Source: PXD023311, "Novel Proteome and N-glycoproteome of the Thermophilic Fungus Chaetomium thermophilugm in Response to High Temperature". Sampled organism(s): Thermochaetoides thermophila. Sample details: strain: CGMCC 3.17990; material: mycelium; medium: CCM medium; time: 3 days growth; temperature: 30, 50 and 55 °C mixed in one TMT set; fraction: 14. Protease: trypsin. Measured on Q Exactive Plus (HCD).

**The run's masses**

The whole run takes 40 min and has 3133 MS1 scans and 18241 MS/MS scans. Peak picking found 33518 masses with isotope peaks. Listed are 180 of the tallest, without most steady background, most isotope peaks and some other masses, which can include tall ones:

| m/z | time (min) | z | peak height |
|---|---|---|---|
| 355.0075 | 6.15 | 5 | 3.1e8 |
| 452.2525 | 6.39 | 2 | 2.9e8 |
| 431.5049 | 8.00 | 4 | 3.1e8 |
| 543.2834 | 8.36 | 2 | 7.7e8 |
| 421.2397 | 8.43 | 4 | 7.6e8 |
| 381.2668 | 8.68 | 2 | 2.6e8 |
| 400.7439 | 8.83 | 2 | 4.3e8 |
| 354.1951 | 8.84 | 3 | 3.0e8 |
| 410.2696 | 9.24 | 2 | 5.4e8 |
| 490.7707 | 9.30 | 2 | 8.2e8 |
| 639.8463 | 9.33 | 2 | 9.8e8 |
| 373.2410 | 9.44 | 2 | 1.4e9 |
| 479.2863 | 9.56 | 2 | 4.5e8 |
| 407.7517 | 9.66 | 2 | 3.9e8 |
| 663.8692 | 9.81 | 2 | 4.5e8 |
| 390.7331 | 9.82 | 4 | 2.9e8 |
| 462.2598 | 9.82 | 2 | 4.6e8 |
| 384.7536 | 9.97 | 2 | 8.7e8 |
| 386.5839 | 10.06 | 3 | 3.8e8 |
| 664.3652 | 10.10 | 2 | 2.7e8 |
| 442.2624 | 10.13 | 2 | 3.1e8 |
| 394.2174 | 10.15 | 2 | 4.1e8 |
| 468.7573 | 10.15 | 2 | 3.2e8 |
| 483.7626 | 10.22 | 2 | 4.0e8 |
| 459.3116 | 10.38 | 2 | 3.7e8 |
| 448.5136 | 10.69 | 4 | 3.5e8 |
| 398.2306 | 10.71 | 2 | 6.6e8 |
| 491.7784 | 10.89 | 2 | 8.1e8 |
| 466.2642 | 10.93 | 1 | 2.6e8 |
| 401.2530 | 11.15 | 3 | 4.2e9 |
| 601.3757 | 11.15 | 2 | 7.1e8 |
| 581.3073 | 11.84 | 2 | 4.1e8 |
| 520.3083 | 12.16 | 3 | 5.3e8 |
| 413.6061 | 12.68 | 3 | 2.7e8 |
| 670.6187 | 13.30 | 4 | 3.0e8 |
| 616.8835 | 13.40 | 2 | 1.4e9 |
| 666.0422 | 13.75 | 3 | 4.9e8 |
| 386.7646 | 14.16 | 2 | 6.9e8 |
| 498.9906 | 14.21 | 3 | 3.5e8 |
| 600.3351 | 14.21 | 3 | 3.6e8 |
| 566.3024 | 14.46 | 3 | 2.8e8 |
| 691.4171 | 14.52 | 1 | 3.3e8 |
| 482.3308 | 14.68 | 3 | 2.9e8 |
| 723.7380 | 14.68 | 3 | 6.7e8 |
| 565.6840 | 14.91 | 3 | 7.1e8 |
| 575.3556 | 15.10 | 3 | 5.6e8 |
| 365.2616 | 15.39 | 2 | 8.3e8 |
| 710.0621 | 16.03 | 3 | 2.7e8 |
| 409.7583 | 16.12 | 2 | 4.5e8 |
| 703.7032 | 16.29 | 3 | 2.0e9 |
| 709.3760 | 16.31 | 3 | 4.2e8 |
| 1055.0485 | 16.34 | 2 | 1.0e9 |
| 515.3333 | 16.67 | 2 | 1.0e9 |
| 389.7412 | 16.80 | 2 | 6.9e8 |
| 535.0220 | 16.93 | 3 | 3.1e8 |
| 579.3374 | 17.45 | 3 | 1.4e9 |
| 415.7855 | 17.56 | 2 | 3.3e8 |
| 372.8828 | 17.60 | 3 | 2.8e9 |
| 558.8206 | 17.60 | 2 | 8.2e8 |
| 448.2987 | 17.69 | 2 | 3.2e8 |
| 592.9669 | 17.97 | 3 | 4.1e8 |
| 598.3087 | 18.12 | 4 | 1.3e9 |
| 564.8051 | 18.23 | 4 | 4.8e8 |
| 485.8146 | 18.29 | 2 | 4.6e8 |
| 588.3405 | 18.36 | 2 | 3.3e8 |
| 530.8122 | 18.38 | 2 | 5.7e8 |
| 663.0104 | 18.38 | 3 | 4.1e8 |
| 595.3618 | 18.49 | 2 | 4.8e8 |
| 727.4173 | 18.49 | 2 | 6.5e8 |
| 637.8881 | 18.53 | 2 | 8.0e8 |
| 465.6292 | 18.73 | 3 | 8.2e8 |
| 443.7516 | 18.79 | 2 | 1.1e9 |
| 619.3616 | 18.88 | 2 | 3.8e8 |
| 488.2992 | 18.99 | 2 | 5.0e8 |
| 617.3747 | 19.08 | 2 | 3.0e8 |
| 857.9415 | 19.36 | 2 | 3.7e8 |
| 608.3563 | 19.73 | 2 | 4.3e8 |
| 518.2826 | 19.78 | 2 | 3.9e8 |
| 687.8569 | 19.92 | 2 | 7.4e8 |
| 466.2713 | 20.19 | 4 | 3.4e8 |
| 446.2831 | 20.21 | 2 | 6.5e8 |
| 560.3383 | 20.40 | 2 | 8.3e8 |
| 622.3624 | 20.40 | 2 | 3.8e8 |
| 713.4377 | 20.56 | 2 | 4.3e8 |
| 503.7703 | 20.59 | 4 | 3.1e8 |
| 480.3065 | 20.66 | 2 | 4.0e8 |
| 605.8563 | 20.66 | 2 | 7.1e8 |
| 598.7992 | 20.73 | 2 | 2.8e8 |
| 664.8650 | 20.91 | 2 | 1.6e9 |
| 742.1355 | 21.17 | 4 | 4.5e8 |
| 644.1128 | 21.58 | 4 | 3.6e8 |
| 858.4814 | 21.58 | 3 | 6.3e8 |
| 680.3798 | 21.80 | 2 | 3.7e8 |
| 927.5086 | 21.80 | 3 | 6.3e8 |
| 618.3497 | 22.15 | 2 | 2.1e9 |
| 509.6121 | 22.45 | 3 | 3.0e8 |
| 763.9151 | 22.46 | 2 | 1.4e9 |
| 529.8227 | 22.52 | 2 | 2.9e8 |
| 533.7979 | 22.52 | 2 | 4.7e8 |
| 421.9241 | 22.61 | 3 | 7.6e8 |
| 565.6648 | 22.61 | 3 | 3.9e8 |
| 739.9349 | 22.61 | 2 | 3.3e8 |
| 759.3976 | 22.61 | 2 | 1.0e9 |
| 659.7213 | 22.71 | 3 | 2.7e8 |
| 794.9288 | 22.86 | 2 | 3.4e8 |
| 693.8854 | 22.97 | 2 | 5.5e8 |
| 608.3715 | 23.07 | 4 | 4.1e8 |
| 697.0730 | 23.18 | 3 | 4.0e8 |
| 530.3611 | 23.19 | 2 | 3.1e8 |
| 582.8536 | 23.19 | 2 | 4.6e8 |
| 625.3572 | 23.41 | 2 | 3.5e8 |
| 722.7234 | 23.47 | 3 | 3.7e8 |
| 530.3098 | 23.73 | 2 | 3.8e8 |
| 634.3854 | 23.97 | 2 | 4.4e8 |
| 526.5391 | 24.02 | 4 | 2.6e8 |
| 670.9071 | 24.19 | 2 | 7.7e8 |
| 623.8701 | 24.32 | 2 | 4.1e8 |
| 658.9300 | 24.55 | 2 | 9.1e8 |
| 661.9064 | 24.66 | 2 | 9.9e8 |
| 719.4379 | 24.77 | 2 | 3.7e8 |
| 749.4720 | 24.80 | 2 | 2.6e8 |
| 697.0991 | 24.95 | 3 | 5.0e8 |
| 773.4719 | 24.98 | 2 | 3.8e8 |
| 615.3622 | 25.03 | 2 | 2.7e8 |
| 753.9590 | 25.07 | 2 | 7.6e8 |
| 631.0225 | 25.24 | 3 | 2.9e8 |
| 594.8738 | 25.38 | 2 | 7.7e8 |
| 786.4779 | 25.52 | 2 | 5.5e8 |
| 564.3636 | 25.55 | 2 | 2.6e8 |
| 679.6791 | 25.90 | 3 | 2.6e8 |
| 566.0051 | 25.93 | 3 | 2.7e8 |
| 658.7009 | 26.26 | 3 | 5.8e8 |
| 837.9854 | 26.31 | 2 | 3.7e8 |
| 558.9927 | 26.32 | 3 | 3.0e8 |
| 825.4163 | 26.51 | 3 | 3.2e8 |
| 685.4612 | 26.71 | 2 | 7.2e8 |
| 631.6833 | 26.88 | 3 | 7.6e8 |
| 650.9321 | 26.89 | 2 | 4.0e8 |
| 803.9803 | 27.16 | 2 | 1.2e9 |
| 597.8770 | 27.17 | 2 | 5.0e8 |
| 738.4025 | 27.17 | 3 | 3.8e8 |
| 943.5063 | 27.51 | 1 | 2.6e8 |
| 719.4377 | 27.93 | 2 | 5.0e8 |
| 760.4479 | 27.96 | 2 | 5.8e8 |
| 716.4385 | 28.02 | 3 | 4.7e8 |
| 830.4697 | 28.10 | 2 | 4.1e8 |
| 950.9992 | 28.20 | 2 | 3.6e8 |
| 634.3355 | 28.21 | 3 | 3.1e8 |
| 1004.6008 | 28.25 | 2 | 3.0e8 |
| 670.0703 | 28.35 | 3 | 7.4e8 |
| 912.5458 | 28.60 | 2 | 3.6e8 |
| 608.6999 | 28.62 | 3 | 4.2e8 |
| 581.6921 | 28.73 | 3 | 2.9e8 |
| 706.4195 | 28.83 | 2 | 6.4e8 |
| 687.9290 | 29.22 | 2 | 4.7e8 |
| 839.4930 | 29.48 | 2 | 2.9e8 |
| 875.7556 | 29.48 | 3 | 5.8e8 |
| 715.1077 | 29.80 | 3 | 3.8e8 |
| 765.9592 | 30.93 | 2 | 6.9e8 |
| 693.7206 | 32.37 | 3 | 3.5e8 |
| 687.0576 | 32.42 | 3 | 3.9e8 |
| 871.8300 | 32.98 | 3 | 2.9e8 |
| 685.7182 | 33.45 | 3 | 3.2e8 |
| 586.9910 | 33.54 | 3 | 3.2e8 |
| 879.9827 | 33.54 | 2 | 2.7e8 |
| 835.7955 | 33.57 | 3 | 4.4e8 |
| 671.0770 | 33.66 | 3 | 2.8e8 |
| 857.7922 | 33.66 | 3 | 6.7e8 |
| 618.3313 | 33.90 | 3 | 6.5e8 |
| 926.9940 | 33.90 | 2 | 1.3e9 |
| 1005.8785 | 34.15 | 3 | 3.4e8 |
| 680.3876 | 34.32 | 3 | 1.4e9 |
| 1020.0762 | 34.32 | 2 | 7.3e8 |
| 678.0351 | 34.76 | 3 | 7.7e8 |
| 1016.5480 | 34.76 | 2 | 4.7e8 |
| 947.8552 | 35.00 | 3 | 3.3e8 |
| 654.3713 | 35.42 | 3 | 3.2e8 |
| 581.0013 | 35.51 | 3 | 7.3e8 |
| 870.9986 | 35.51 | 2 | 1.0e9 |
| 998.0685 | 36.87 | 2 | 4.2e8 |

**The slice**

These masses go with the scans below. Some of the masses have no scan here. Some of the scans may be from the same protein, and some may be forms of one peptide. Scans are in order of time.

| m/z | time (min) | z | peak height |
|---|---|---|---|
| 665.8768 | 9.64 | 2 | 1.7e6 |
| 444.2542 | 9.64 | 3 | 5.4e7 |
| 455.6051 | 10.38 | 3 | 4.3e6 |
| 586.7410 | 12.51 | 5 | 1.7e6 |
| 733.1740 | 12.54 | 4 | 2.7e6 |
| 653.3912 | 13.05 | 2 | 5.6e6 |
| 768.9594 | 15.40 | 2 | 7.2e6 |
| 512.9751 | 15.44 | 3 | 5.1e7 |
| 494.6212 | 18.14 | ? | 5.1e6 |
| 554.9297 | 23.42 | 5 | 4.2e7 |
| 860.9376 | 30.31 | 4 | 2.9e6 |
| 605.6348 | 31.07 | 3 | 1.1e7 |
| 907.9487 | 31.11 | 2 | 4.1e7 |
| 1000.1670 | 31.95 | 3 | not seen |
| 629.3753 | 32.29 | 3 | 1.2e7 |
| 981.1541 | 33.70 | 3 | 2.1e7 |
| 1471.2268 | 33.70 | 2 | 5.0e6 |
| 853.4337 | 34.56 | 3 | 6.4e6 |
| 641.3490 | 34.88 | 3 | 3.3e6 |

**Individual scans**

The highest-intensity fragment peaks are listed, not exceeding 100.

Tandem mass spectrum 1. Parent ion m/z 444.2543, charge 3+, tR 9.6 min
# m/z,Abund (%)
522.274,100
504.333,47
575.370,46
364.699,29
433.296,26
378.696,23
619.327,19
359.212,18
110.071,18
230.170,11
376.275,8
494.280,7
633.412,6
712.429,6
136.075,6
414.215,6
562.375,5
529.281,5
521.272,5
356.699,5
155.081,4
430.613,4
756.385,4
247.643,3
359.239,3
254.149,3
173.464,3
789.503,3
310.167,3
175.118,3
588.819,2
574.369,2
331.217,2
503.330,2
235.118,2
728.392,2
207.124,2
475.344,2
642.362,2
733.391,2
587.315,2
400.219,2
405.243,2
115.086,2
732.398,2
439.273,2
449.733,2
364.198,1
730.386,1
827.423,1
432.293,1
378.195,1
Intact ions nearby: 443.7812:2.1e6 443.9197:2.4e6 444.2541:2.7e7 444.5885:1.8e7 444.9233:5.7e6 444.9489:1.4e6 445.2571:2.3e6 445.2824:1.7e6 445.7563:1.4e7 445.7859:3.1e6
Annotation: 522.274 = b2, 504.333 = y3, 575.370 = y4, 433.296 = y2, 378.696 = b4^2, 619.327 = b3, 359.212 = b1, 110.071 = H immonium, 230.170 = whole tag, 376.275 = y1, 494.280 = a2, 712.429 = y5, 136.075 = Y immonium, 414.215 = b5^2, 756.385 = b4, 331.217 = a1, 235.118 = internal PH, 728.392 = a4, 207.124 = internal PH-CO, 405.243 = y6^2, 449.733 = b6^2, 827.423 = b5
Best hit: [+229.1629]-EYPHAAGK[+229.1629]
Reliability: almost certain

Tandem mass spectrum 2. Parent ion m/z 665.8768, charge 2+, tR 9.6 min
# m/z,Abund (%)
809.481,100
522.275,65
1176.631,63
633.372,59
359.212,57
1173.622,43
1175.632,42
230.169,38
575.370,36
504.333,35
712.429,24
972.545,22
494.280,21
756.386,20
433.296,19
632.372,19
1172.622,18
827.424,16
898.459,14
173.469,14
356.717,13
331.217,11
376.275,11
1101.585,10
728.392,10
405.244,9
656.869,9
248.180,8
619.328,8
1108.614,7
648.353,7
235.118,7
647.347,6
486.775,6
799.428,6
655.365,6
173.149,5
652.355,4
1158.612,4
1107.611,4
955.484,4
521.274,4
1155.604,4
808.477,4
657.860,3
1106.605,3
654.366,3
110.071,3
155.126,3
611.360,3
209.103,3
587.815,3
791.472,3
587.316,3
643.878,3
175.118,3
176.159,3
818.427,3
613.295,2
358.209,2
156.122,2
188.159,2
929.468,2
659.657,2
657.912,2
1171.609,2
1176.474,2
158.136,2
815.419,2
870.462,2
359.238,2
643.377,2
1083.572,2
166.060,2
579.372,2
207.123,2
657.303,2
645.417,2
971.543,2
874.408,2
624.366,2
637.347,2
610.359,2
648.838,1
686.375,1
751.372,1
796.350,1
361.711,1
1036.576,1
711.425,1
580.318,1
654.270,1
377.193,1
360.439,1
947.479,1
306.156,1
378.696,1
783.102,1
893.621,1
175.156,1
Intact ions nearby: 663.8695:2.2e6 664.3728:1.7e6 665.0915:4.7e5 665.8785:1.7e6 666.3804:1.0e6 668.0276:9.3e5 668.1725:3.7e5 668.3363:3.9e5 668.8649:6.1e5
The same neutral mass as scan 1, at another charge and at about the same time. Recurring here: scan 1's b4^2, b5, y1, y2, y3, y4, y5 and y6^2.
Annotation: 809.481 = y6, 522.275 = b2, 359.212 = b1, 230.169 = whole tag, 575.370 = y4, 504.333 = y3, 712.429 = y5, 972.545 = y7, 494.280 = a2, 756.386 = b4, 433.296 = y2, 827.424 = b5, 898.459 = b6, 356.717 = y5^2, 331.217 = a1, 376.275 = y1, 728.392 = a4, 405.244 = y6^2, 656.869 = precursor-H2O^2, 619.328 = b3, 235.118 = internal PH, 486.775 = y7^2, 799.428 = a5, 955.484 = b7, 110.071 = H immonium, 209.103 = internal HA, 870.462 = a6, 207.123 = internal PH-CO, 377.193 = internal PHAA, 306.156 = internal PHA, 378.696 = b4^2
Best hit: [+229.1629]-EYPHAAGK[+229.1629]
Reliability: almost certain

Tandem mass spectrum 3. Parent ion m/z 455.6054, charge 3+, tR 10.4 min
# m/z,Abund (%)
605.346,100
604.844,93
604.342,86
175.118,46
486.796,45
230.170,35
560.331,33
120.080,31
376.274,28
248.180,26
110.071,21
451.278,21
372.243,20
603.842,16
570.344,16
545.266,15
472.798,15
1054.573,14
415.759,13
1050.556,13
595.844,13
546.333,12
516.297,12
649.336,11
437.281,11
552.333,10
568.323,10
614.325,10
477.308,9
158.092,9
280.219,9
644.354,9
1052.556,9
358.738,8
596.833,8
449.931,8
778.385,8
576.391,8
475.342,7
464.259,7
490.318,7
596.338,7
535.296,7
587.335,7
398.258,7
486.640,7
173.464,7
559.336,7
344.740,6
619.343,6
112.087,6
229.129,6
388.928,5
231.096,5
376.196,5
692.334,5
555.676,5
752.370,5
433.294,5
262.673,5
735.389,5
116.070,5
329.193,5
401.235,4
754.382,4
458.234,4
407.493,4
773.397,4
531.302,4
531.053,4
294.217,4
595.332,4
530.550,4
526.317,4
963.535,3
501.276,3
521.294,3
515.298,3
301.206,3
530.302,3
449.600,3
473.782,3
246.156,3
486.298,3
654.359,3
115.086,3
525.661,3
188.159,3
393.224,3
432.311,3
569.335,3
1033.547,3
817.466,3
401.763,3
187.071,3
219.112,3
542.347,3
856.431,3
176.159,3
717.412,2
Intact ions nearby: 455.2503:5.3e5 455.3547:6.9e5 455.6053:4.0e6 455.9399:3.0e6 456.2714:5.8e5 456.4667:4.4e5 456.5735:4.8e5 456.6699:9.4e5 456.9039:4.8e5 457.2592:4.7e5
Annotation: 175.118 = y1, 486.796 = b5^2, 230.170 = whole tag, 560.331 = b6^2, 120.080 = F immonium, 451.278 = b4^2, 415.759 = b3^2, 595.844 = b7^2, 649.336 = y6, 158.092 = y1-NH3, 358.738 = b2^2, 449.931 = precursor-NH3^3, 778.385 = y7, 464.259 = y4, 535.296 = y5, 587.335 = b7-NH3^2, 112.087 = R-NH3 immonium, 229.129 = y2-NH3, 376.196 = y3-NH3, 294.217 = b1^2, 449.600 = precursor-H2O^3, 246.156 = y2, 393.224 = y3
Best hit: [+229.1629]-K[+229.1629]ENAAFAR
Reliability: almost certain

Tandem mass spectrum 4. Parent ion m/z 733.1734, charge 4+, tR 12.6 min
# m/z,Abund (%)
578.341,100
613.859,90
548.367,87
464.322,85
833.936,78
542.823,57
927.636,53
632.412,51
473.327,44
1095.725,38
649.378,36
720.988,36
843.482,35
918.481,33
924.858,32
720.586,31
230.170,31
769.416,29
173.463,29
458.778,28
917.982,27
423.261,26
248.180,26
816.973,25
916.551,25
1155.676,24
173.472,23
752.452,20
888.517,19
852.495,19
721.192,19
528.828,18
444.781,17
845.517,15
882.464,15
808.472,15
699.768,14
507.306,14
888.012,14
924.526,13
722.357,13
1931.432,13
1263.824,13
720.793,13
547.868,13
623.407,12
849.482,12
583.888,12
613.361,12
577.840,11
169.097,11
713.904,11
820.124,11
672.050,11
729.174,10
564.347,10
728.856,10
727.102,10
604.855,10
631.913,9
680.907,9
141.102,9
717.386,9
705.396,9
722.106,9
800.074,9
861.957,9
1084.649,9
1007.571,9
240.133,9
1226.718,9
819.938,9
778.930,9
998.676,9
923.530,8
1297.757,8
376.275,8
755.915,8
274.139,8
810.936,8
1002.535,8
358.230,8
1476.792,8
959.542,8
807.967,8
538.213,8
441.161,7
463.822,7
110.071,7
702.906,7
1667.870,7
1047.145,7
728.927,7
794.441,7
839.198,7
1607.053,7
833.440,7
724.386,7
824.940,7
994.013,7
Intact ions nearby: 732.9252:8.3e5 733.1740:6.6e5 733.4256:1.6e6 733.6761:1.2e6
Annotation: 578.341 = b7^2, 613.859 = b8^2, 548.367 = y6^2, 464.322 = y4^2, 833.936 = b12^2, 542.823 = b6^2, 927.636 = y4, 632.412 = y8^2, 473.327 = y2, 1095.725 = y6, 649.378 = b9^2, 843.482 = y12-H2O^2, 918.481 = b14^2 iso1, 230.170 = whole tag, 769.416 = b11^2, 458.778 = b4^2, 917.982 = b14^2, 423.261 = b3^2, 816.973 = y11^2, 916.551 = b4, 1155.676 = b7, 752.452 = y10^2, 888.517 = y13^2 iso1, 852.495 = y12^2, 845.517 = b3, 882.464 = b13^2, 507.306 = b5^2, 888.012 = y13^2, 1263.824 = y8, 623.407 = internal PAPK[+229.1629], 583.888 = y7^2, 169.097 = internal AP, 713.904 = b10^2, 672.050 = y16^3, 729.174 = precursor-NH3^4 iso1, 604.855 = b8-H2O^2, 141.102 = internal AP-CO, 705.396 = b10-NH3^2, 1084.649 = b6, 1007.571 = y16^2, 240.133 = internal APA, 1226.718 = b8, 998.676 = y5, 923.530 = y14^2, 1297.757 = b9, 376.275 = y1, 807.967 = y11-H2O^2, 441.161 = internal AEE[-18.0106]E, 728.927 = precursor-NH3^4, 824.940 = b12-H2O^2
Best hit: [+229.1629]-K[+229.1629]EEAPAAAAEE[-18.0106]EPAPAPK[+229.1629]PK[+229.1629]
Reliability: highly likely

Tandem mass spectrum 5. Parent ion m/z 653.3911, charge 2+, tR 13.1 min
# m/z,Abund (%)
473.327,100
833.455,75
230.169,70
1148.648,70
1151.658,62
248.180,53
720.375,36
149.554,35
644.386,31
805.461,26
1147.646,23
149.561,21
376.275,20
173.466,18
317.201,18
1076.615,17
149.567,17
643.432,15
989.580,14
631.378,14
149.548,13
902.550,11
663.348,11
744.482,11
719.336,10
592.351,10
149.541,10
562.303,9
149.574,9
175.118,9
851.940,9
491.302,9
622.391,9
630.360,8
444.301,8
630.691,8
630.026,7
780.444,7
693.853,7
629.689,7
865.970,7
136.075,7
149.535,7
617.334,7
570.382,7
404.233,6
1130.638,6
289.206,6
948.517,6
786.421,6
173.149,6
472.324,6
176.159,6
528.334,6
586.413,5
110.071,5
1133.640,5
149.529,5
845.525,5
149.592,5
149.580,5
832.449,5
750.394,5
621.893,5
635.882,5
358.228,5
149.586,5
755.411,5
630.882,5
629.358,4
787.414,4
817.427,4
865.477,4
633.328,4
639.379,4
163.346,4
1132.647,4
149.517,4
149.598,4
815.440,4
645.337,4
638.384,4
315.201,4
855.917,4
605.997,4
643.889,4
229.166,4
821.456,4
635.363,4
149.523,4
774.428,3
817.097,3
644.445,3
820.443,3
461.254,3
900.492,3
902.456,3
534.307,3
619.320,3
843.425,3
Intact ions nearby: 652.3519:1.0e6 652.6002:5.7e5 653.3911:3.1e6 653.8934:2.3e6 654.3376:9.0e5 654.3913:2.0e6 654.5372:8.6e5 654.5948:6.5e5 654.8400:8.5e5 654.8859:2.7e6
Annotation: 473.327 = y2, 833.455 = b7, 230.169 = whole tag, 720.375 = b6, 644.386 = precursor-H2O^2, 805.461 = a7, 376.275 = y1, 317.201 = b1, 643.432 = y4, 989.580 = y8, 902.550 = y7, 663.348 = b5, 744.482 = y5, 562.303 = b4, 404.233 = b2, 289.206 = a1, 586.413 = y3, 845.525 = y6, 815.440 = b7-H2O, 645.337 = b5-H2O, 461.254 = b3, 534.307 = a4
Best hit: [+229.1629]-SSGTTGLPK[+229.1629]
Reliability: almost certain

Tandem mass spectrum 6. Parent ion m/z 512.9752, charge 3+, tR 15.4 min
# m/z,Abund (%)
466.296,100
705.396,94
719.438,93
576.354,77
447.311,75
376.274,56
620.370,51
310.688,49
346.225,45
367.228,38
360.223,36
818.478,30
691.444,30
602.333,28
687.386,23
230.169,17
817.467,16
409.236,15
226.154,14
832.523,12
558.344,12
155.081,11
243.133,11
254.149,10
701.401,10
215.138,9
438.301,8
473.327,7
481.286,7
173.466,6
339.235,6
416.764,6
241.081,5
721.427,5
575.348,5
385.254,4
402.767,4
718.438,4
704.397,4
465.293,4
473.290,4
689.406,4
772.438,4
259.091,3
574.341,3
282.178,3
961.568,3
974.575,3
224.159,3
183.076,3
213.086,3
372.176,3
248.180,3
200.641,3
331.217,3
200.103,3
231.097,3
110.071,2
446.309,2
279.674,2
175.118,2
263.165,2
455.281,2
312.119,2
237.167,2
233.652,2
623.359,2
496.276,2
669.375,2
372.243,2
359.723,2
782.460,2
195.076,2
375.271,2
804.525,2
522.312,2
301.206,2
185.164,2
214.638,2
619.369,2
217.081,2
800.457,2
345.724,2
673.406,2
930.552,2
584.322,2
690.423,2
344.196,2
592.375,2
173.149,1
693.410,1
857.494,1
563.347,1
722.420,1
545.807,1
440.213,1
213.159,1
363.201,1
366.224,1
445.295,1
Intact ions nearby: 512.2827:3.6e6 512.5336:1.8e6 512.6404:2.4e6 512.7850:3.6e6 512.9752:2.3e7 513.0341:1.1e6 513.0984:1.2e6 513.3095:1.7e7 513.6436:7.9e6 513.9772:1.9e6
Annotation: 466.296 = b2, 705.396 = y4, 719.438 = b5, 576.354 = y3, 447.311 = y2, 376.274 = y1, 620.370 = b4, 310.688 = b4^2, 367.228 = b1, 360.223 = b5^2, 818.478 = y5, 691.444 = a5, 687.386 = y4-H2O, 230.169 = whole tag, 832.523 = b6, 558.344 = y3-H2O, 155.081 = internal PG, 243.133 = internal IE, 254.149 = internal VPG, 215.138 = internal IE-CO, 438.301 = a2, 481.286 = b7^2, 339.235 = a1, 416.764 = b6^2, 241.081 = internal EE-H2O, 259.091 = internal EE, 282.178 = b3^2, 961.568 = b7, 974.575 = y7, 224.159 = y2^2, 372.176 = internal IEE, 231.097 = internal EE-CO, 110.071 = H immonium, 279.674 = y3-H2O^2, 233.652 = b2^2, 496.276 = internal PGVIE, 804.525 = a6, 185.164 = internal VI-CO, 344.196 = y4-H2O^2, 592.375 = a4, 563.347 = b3, 545.807 = b8^2, 213.159 = internal VI
Best hit: [+229.1629]-HVPGVIEEAK[+229.1629]
Reliability: almost certain
Probably co-isolated: [+229.1629]-AATEVAQTDLPPTHPIR/4 at m/z 512.28, with 175.118 = y1, 372.243 = b2, 385.254 = y3, 473.290 = b3, 522.312 = y4, 602.333 = b4, 623.359 = y5, 701.401 = b5, 772.438 = b6, 817.467 = y7, 930.552 = y8

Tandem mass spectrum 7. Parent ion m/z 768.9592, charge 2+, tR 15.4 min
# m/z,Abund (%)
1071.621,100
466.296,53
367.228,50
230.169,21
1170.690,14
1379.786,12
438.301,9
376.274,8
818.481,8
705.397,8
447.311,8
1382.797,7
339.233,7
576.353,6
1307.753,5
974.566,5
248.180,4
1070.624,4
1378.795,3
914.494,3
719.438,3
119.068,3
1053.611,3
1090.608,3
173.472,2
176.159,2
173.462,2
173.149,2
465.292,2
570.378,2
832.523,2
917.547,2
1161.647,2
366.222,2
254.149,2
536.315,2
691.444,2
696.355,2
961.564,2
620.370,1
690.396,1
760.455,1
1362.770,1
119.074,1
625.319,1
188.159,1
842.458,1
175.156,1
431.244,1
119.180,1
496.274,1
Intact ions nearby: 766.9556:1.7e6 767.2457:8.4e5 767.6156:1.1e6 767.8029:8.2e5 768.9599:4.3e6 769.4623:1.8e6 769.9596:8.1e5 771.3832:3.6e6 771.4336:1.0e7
The same neutral mass as scan 6, in a different charge state and at about the same time. Shared peaks include scan 6's b6, b7, y1, y2, y3, y4, y5 and y7.
Annotation: 1071.621 = y8, 466.296 = b2, 367.228 = b1, 230.169 = whole tag, 1170.690 = y9, 438.301 = a2, 376.274 = y1, 818.481 = y5, 705.397 = y4, 447.311 = y2, 339.233 = a1, 576.353 = y3, 974.566 = y7, 719.438 = b5, 1053.611 = y8-H2O, 1090.608 = b8, 832.523 = b6, 917.547 = y6, 1161.647 = b9, 254.149 = internal VPG, 536.315 = y8^2, 691.444 = a5, 961.564 = b7, 620.370 = b4, 625.319 = internal PGVIEE, 496.274 = internal PGVIE
Best hit: [+229.1629]-HVPGVIEEAK[+229.1629]
Reliability: almost certain

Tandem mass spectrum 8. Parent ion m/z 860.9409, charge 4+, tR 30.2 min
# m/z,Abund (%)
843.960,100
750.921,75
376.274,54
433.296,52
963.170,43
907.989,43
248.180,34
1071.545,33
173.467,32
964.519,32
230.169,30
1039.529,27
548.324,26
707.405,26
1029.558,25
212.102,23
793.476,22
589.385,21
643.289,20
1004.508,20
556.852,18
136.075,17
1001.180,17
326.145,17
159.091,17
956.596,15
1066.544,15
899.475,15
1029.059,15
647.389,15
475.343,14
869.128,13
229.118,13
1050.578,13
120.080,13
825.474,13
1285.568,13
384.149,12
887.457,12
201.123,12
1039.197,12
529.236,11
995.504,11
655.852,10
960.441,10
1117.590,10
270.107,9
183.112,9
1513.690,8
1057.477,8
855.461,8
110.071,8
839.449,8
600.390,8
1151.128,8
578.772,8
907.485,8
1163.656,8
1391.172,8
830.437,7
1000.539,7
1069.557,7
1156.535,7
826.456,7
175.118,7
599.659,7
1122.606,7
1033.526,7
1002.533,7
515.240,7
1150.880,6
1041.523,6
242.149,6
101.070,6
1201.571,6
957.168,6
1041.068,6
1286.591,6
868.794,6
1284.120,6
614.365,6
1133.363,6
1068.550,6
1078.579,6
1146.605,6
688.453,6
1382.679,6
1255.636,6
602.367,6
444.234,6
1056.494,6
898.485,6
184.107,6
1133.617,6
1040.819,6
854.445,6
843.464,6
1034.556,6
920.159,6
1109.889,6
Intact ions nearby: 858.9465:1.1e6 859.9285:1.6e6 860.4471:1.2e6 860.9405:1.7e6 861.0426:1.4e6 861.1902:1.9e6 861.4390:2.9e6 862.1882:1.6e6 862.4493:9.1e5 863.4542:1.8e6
Annotation: 843.960 = y12^2, 750.921 = y11^2, 376.274 = y1, 433.296 = y2, 963.170 = y22^3, 907.989 = y13^2, 1071.545 = y25^3, 230.169 = whole tag, 1039.529 = y24^3 iso1, 548.324 = y3, 707.405 = y10^2, 1029.558 = y15^2 iso1, 212.102 = internal PN, 643.289 = b11^2, 556.852 = y8^2, 136.075 = Y immonium, 1001.180 = y23^3, 326.145 = internal PNN, 159.091 = W immonium, 956.596 = y7, 899.475 = y13-NH3^2, 1029.059 = y15^2, 647.389 = y4, 869.128 = y19^3 iso1, 229.118 = b2, 1285.568 = b11, 201.123 = a2, 1039.197 = y24^3, 1513.690 = b13, 242.149 = internal LQ, 101.070 = Q immonium, 868.794 = y19^3, 614.365 = y9^2, 1078.579 = y16^2, 184.107 = internal PN-CO, 1109.889 = y26^3
Best hit: LDPNNPADREYVELQWSWDRPLVVDGK[+229.1629]
Reliability: almost certain

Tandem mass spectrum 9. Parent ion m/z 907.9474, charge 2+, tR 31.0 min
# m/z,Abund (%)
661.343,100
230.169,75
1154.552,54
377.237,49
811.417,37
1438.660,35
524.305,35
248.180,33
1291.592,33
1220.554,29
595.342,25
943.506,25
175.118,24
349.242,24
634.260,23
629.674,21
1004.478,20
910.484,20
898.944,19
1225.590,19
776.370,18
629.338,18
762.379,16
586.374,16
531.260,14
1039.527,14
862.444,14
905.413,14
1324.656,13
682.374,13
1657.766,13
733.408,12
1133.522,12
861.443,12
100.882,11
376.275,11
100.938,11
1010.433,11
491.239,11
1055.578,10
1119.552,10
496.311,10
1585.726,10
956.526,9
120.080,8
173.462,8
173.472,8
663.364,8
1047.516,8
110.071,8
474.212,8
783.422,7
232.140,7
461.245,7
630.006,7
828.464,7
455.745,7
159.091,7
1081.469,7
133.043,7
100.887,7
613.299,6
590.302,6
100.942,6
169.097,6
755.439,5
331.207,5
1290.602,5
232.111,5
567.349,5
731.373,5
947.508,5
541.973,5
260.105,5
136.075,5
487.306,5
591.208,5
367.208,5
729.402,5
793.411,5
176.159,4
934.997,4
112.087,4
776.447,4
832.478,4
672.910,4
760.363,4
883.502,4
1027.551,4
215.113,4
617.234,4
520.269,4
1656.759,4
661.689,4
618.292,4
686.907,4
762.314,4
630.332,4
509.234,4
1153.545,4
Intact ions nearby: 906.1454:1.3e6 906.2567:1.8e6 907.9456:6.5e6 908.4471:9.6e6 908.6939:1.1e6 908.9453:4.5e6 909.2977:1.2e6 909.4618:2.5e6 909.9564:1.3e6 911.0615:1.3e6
Annotation: 661.343 = y6, 230.169 = whole tag, 1154.552 = b8, 377.237 = b1, 811.417 = b5, 1438.660 = y13, 524.305 = b2, 1291.592 = y12, 1220.554 = y11, 595.342 = b3, 175.118 = y1, 349.242 = a1, 1004.478 = y9, 910.484 = b6, 898.944 = precursor-H2O^2, 1225.590 = b9, 776.370 = y7, 1039.527 = b7, 905.413 = y8, 1324.656 = b10, 682.374 = b4, 1133.522 = y10, 491.239 = y4, 496.311 = a2, 120.080 = F immonium, 474.212 = y4-NH3, 783.422 = a5, 232.140 = y2, 133.043 = C(cam) immonium, 590.302 = y5, 331.207 = y3, 232.111 = internal VC[+57.0215]-CO, 567.349 = a3, 260.105 = internal VC[+57.0215], 793.411 = b5-H2O, 112.087 = R-NH3 immonium, 215.113 = y2-NH3
Best hit: [+229.1629]-FFASEVEDAVC[+57.0215]VGR
Reliability: almost certain

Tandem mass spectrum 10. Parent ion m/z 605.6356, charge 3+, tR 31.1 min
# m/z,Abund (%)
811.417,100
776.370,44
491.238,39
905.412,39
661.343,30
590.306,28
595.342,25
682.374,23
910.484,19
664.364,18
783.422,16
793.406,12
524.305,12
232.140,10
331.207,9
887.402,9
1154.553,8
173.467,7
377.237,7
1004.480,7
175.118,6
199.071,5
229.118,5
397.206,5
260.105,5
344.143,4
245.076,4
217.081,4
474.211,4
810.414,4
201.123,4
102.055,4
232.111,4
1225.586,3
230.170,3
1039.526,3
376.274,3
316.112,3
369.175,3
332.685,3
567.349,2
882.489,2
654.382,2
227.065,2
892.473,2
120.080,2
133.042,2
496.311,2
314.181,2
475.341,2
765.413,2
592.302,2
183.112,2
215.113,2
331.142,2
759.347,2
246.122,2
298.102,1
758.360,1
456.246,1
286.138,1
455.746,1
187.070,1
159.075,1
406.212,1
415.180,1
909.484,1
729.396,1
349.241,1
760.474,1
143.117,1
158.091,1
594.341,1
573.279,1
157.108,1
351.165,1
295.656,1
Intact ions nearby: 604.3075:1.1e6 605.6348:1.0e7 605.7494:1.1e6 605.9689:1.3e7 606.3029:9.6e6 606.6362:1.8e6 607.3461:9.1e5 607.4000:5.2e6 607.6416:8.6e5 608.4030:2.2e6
The same neutral mass as scan 9, in a different charge state and at about the same time. The peaks in common include scan 9's y2, y3, y4, y5, y6, y7, y8 and y9.
Annotation: 811.417 = b5, 776.370 = y7, 491.238 = y4, 905.412 = y8, 661.343 = y6, 590.306 = y5, 595.342 = b3, 682.374 = b4, 910.484 = b6, 664.364 = b4-H2O, 783.422 = a5, 793.406 = b5-H2O, 524.305 = b2, 232.140 = y2, 331.207 = y3, 887.402 = y8-H2O, 1154.553 = b8, 377.237 = b1, 1004.480 = y9, 175.118 = y1, 199.071 = internal SE-H2O, 229.118 = internal EV, 260.105 = internal VC[+57.0215], 344.143 = internal VED, 245.076 = internal ED, 217.081 = internal SE, 474.211 = y4-NH3, 201.123 = internal EV-CO, 102.055 = E immonium, 232.111 = internal VC[+57.0215]-CO, 1225.586 = b9, 230.170 = whole tag, 1039.526 = b7, 316.112 = internal EDA, 567.349 = a3, 882.489 = a6, 654.382 = a4, 227.065 = internal ED-H2O, 892.473 = b6-H2O, 120.080 = F immonium, 133.042 = C(cam) immonium, 496.311 = a2, 314.181 = y3-NH3, 215.113 = y2-NH3, 331.142 = internal AVC[+57.0215], 759.347 = y7-NH3, 246.122 = y4^2, 298.102 = internal EDA-H2O, 758.360 = y7-H2O, 286.138 = internal DAV, 187.070 = internal DA, 159.075 = internal AS, 415.180 = internal VEDA, 349.241 = a1, 158.091 = y1-NH3, 573.279 = y5-NH3, 157.108 = y1-H2O, 295.656 = y5^2
Best hit: [+229.1629]-FFASEVEDAVC[+57.0215]VGR
Reliability: almost certain

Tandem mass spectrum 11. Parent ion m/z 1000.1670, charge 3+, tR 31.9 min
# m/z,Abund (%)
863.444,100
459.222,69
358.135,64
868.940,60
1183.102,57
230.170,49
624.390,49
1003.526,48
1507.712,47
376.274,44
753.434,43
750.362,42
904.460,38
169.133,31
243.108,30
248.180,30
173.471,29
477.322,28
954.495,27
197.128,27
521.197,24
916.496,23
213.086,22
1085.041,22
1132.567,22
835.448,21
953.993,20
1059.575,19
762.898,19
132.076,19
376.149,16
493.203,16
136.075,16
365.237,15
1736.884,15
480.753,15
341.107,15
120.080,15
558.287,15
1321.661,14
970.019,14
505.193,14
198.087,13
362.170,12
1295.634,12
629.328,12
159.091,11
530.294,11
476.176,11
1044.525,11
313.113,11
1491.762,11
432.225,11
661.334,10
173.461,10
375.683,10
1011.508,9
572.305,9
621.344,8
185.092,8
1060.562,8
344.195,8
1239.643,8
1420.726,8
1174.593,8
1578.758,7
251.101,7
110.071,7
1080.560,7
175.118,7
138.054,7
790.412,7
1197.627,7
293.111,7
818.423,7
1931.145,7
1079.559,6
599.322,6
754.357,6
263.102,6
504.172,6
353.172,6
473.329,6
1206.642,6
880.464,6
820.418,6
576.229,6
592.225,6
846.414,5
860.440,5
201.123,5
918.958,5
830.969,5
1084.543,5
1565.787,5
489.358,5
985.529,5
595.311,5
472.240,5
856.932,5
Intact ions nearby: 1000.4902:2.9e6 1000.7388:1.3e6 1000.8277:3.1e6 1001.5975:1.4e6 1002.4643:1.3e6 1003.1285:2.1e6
Annotation: 863.444 = b5, 459.222 = internal PVFD, 230.170 = whole tag, 624.390 = y3, 1003.526 = y6, 1507.712 = y10, 376.274 = y1, 753.434 = y4, 750.362 = b4, 477.322 = y2, 916.496 = y5, 1132.567 = y7, 835.448 = a5, 376.149 = internal PDY, 136.075 = Y immonium, 120.080 = F immonium, 558.287 = internal PVFDV, 1321.661 = b9, 505.193 = internal PDYE, 362.170 = internal VFD, 1295.634 = y8, 629.328 = internal PVFDVA, 1491.762 = b11, 344.195 = internal PVF, 1420.726 = b10, 1578.758 = y11, 754.357 = y10^2, 1206.642 = b8, 592.225 = internal PDYES, 846.414 = b5-NH3
Best hit: [+229.1629]-GQD[+57.0215]YLPVFDVAPDYESYEFTK[+229.1629]
Reliability: less likely

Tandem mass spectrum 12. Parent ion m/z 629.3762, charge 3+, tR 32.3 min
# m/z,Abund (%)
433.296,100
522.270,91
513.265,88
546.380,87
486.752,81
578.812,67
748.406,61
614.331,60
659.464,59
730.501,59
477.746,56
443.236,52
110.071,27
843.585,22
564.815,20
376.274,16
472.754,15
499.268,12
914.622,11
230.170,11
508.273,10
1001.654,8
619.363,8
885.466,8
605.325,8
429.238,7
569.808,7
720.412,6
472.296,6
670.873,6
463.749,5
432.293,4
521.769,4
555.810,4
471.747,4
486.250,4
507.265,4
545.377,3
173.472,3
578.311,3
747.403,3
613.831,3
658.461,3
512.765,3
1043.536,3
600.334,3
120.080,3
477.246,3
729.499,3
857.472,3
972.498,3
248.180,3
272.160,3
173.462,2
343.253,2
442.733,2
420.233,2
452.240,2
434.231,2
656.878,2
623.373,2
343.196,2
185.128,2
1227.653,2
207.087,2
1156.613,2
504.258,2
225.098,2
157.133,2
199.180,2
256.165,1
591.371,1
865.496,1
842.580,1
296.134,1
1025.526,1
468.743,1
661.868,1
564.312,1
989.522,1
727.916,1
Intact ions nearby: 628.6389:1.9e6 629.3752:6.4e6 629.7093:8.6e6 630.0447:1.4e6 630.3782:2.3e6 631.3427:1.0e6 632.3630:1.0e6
Annotation: 433.296 = y2, 522.270 = b7^2, 513.265 = b7-H2O^2, 546.380 = y3, 486.752 = b6^2, 578.812 = b8^2, 748.406 = b4, 614.331 = b9^2, 659.464 = y4, 730.501 = y5, 477.746 = b6-H2O^2, 443.236 = b5^2, 110.071 = H immonium, 843.585 = y6, 376.274 = y1, 914.622 = y7, 230.170 = whole tag, 1001.654 = y8, 619.363 = b3, 885.466 = b5, 605.325 = b9-H2O^2, 569.808 = b8-H2O^2, 720.412 = a4, 472.296 = b2, 670.873 = b10^2, 1043.536 = b7, 120.080 = F immonium, 857.472 = a5, 972.498 = b6, 272.160 = internal SAL, 343.253 = b1, 434.231 = b5-H2O^2, 623.373 = precursor-H2O^3, 343.196 = internal SALA, 185.128 = internal AL, 1227.653 = b9, 207.087 = internal HS-H2O, 1156.613 = b8, 225.098 = internal HS, 157.133 = internal AL-CO, 256.165 = internal ALA, 591.371 = a3, 296.134 = internal HSA, 1025.526 = b7-H2O, 661.868 = b10-H2O^2
Best hit: [+229.1629]-LEFEHSALALLGK[+229.1629]
Reliability: almost certain

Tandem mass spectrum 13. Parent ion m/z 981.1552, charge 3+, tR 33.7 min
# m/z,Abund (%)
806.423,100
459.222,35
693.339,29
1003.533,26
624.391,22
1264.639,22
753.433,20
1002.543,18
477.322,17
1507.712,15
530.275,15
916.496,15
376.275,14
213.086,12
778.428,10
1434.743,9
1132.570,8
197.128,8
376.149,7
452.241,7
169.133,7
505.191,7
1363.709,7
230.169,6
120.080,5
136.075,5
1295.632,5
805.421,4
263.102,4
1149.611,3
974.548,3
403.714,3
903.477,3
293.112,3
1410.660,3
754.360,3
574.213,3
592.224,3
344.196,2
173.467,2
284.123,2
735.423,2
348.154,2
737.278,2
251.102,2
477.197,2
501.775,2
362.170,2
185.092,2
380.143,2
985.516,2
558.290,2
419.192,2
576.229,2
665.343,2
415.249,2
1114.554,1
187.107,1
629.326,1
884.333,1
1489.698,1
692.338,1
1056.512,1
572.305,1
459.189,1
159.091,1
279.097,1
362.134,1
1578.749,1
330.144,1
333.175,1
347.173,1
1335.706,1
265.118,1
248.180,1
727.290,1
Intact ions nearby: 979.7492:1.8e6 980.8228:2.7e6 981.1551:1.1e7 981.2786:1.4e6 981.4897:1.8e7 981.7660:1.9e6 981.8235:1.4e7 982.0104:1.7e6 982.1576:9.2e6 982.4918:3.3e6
Annotation: 806.423 = b5, 459.222 = internal PVFD, 693.339 = b4, 1003.533 = y6, 624.391 = y3, 1264.639 = b9, 753.433 = y4, 1002.543 = b7, 477.322 = y2, 1507.712 = y10, 530.275 = b3, 916.496 = y5, 376.275 = y1, 213.086 = internal PD, 778.428 = a5, 1434.743 = b11, 1132.570 = y7, 197.128 = internal PV, 376.149 = internal PDY, 169.133 = internal PV-CO, 505.191 = internal PDYE, 1363.709 = b10, 230.169 = whole tag, 120.080 = F immonium, 136.075 = Y immonium, 1295.632 = y8, 263.102 = internal FD, 1149.611 = b8, 974.548 = a7, 903.477 = b6, 293.112 = internal YE, 1410.660 = y9, 754.360 = y10^2, 592.224 = internal PDYES, 344.196 = internal PVF, 284.123 = internal APD, 735.423 = y4-H2O, 251.102 = internal SY, 362.170 = internal VFD, 185.092 = internal PD-CO, 380.143 = internal YES, 985.516 = b7-NH3, 558.290 = internal PVFDV, 665.343 = a4, 415.249 = b2, 1114.554 = y7-H2O, 629.326 = internal PVFDVA, 1489.698 = y10-H2O, 279.097 = internal DY, 362.134 = internal YES-H2O, 1578.749 = y11, 1335.706 = a10, 265.118 = internal YE-CO
Best hit: [+229.1629]-GQDYLPVFDVAPDYESYEFTK[+229.1629]
Reliability: almost certain

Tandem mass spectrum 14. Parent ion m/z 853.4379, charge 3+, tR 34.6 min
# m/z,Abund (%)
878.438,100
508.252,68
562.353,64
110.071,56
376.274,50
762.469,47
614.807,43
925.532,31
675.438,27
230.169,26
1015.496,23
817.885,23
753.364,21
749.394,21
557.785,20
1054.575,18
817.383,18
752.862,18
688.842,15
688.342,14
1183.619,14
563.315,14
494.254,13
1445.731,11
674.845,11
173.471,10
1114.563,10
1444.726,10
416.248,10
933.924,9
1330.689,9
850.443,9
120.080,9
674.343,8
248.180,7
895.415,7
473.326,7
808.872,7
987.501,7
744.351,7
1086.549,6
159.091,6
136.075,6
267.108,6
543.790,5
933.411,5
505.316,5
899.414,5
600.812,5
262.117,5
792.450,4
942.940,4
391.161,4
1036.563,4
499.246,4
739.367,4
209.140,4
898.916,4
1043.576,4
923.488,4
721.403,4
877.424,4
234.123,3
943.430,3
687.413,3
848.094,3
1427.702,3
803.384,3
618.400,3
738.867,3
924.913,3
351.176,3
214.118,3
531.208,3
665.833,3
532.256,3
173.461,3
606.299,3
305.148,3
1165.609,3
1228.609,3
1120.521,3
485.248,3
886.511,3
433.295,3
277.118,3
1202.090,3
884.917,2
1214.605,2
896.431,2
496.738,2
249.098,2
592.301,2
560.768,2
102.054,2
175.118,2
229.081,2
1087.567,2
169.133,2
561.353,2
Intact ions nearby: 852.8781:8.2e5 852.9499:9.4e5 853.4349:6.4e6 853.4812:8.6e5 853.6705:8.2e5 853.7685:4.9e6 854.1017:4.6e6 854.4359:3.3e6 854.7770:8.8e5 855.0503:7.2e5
Annotation: 878.438 = b4, 508.252 = b5^2, 562.353 = y2, 110.071 = H immonium, 376.274 = y1, 762.469 = y4, 614.807 = b7^2, 925.532 = y5, 675.438 = y3, 230.169 = whole tag, 1015.496 = b5, 817.885 = b10^2 iso1, 753.364 = b9^2 iso1, 749.394 = b3, 557.785 = b6^2, 1054.575 = y6, 817.383 = b10^2, 752.862 = b9^2, 688.842 = b8^2 iso1, 688.342 = b8^2, 1183.619 = y7, 563.315 = b2, 1445.731 = y9 iso1, 1114.563 = b6, 1444.726 = y9, 416.248 = b1, 933.924 = b12-NH3^2, 1330.689 = y8, 850.443 = a4, 120.080 = F immonium, 808.872 = b10-NH3^2, 987.501 = a5, 744.351 = b9-NH3^2, 159.091 = W immonium, 136.075 = Y immonium, 267.108 = internal EH, 899.414 = b11^2 iso1, 262.117 = internal NF, 391.161 = internal NFE, 1036.563 = y6-H2O, 499.246 = b5-H2O^2, 898.916 = b11^2, 721.403 = a3, 234.123 = internal NF-CO, 1427.702 = y9-NH3, 351.176 = internal HVN, 214.118 = internal VN, 606.299 = b7-NH3^2, 1165.609 = y7-H2O, 1228.609 = b7, 277.118 = internal FE, 249.098 = internal EH-H2O, 102.054 = E immonium
Best hit: [+229.1629]-WFWEHVNFEEYSLWK[+229.1629]
Reliability: highly likely

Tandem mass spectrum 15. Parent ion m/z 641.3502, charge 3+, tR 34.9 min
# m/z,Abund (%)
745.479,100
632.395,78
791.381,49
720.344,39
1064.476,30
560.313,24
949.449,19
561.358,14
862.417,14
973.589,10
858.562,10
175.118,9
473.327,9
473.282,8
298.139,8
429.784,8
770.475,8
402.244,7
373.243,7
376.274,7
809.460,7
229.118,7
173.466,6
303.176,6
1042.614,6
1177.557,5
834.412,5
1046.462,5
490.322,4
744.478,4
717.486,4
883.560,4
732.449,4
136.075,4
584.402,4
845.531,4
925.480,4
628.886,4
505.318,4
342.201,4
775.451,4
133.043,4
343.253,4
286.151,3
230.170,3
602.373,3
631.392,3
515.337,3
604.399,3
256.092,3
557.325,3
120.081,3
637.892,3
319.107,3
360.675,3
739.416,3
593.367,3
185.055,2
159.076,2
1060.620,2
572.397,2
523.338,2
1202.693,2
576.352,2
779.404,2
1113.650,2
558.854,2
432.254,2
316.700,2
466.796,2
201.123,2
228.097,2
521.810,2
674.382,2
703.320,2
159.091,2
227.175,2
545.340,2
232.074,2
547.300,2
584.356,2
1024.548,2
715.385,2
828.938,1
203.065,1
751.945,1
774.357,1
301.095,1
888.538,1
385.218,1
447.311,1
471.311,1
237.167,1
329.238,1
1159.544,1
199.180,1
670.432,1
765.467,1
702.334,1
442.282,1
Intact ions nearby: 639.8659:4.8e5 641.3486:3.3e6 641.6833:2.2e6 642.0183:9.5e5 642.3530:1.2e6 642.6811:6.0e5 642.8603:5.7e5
Annotation: 745.479 = b5, 632.395 = b4, 791.381 = y7, 720.344 = y6, 1064.476 = y10, 560.313 = y5, 949.449 = y9, 561.358 = b3, 862.417 = y8, 973.589 = b7, 858.562 = b6, 175.118 = y1, 473.282 = y4, 402.244 = y3, 229.118 = internal ID, 303.176 = y2, 1042.614 = b8-H2O, 1177.557 = y11, 1046.462 = y10-H2O, 490.322 = b2, 717.486 = a5, 342.201 = internal LID, 133.043 = C(cam) immonium, 343.253 = b1, 286.151 = y2-NH3, 230.170 = whole tag, 604.399 = a4, 120.081 = F immonium, 319.107 = internal AC[+57.0215]S, 360.675 = y6^2, 185.055 = internal DS-H2O, 159.076 = internal SA, 1060.620 = b8, 1202.693 = b10, 1113.650 = b9-H2O, 201.123 = internal ID-CO, 703.320 = y6-NH3, 227.175 = internal LI, 232.074 = internal AC[+57.0215], 203.065 = internal DS, 774.357 = y7-NH3, 301.095 = internal AC[+57.0215]S-H2O, 385.218 = y3-NH3, 1159.544 = y11-H2O, 199.180 = internal LI-CO, 702.334 = y6-H2O
Best hit: [+229.1629]-LFAALIDSAAC[+57.0215]SAVQR
Reliability: almost certain
Probably co-isolated: [+229.1629]-RLPPPAALASAIDDIC[+57.0215]ELAVSR/4 at m/z 641.86, with 432.254 = y4, 545.340 = y5, 674.382 = y6, 834.412 = y7

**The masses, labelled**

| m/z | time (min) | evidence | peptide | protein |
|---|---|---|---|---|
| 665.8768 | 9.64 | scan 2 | [+229.1629]-EYPHAAGK[+229.1629] | Elongation factor 1-gamma-like protein (G0SGX0) |
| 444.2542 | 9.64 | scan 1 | [+229.1629]-EYPHAAGK[+229.1629] | Elongation factor 1-gamma-like protein (G0SGX0) |
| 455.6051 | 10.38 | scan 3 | [+229.1629]-K[+229.1629]ENAAFAR | NUP188 |
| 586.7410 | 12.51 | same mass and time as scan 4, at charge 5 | [+229.1629]-K[+229.1629]EEAPAAAAEE[-18.0106]EPAPAPK[+229.1629]PK[+229.1629] | Elongation factor 1-gamma-like protein (G0SGX0) |
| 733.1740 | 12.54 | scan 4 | [+229.1629]-K[+229.1629]EEAPAAAAEE[-18.0106]EPAPAPK[+229.1629]PK[+229.1629] | Elongation factor 1-gamma-like protein (G0SGX0) |
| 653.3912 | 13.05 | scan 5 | [+229.1629]-SSGTTGLPK[+229.1629] | Acetoacetate-CoA ligase-like protein (G0S6K2) |
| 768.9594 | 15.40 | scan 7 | [+229.1629]-HVPGVIEEAK[+229.1629] | Acetoacetate-CoA ligase-like protein (G0S6K2) |
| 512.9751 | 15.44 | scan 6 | [+229.1629]-HVPGVIEEAK[+229.1629] | Acetoacetate-CoA ligase-like protein (G0S6K2) |
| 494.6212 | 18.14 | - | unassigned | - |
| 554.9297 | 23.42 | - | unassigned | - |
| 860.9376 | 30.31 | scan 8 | LDPNNPADREYVELQWSWDRPLVVDGK[+229.1629] | Elongation factor 1-gamma-like protein (G0SGX0) |
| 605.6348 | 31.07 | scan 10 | [+229.1629]-FFASEVEDAVC[+57.0215]VGR | Acetoacetate-CoA ligase-like protein (G0S6K2) |
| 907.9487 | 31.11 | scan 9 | [+229.1629]-FFASEVEDAVC[+57.0215]VGR | Acetoacetate-CoA ligase-like protein (G0S6K2) |
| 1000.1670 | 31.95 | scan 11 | [+229.1629]-GQD[+57.0215]YLPVFDVAPDYESYEFTK[+229.1629] (only a guess) | Elongation factor 1-gamma-like protein (G0SGX0), if the peptide is right |
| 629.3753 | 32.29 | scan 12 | [+229.1629]-LEFEHSALALLGK[+229.1629] | NUP188 |
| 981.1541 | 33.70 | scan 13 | [+229.1629]-GQDYLPVFDVAPDYESYEFTK[+229.1629] | Elongation factor 1-gamma-like protein (G0SGX0) |
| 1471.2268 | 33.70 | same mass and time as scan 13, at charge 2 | [+229.1629]-GQDYLPVFDVAPDYESYEFTK[+229.1629] | Elongation factor 1-gamma-like protein (G0SGX0) |
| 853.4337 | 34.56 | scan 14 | [+229.1629]-WFWEHVNFEEYSLWK[+229.1629] | Elongation factor 1-gamma-like protein (G0SGX0) |
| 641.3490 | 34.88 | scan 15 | [+229.1629]-LFAALIDSAAC[+57.0215]SAVQR | NUP188 |

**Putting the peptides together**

- Scans 1, 2, 4, 8, 13 and 14: 5 peptides of Elongation factor 1-gamma-like protein (CTHT_0067860, G0SGX0, Chaetomium thermophilum). These scans cover residues 235-254, 285-299 and 355-410 of its 413 residues. Scan 11 may belong here too.
- Scans 3, 12 and 15: 3 peptides of Nucleoporin NUP188 (NUP188, G0SFH5, Chaetomium thermophilum). These scans cover residues 700-712, 867-882 and 1395-1402 of its 1858 residues.
- Scans 5, 6, 7, 9 and 10: 3 peptides of Acetoacetate-CoA ligase-like protein (CTHT_0026510, G0S6K2, Chaetomium thermophilum). These scans cover residues 285-293, 571-584 and 626-635 of its 688 residues.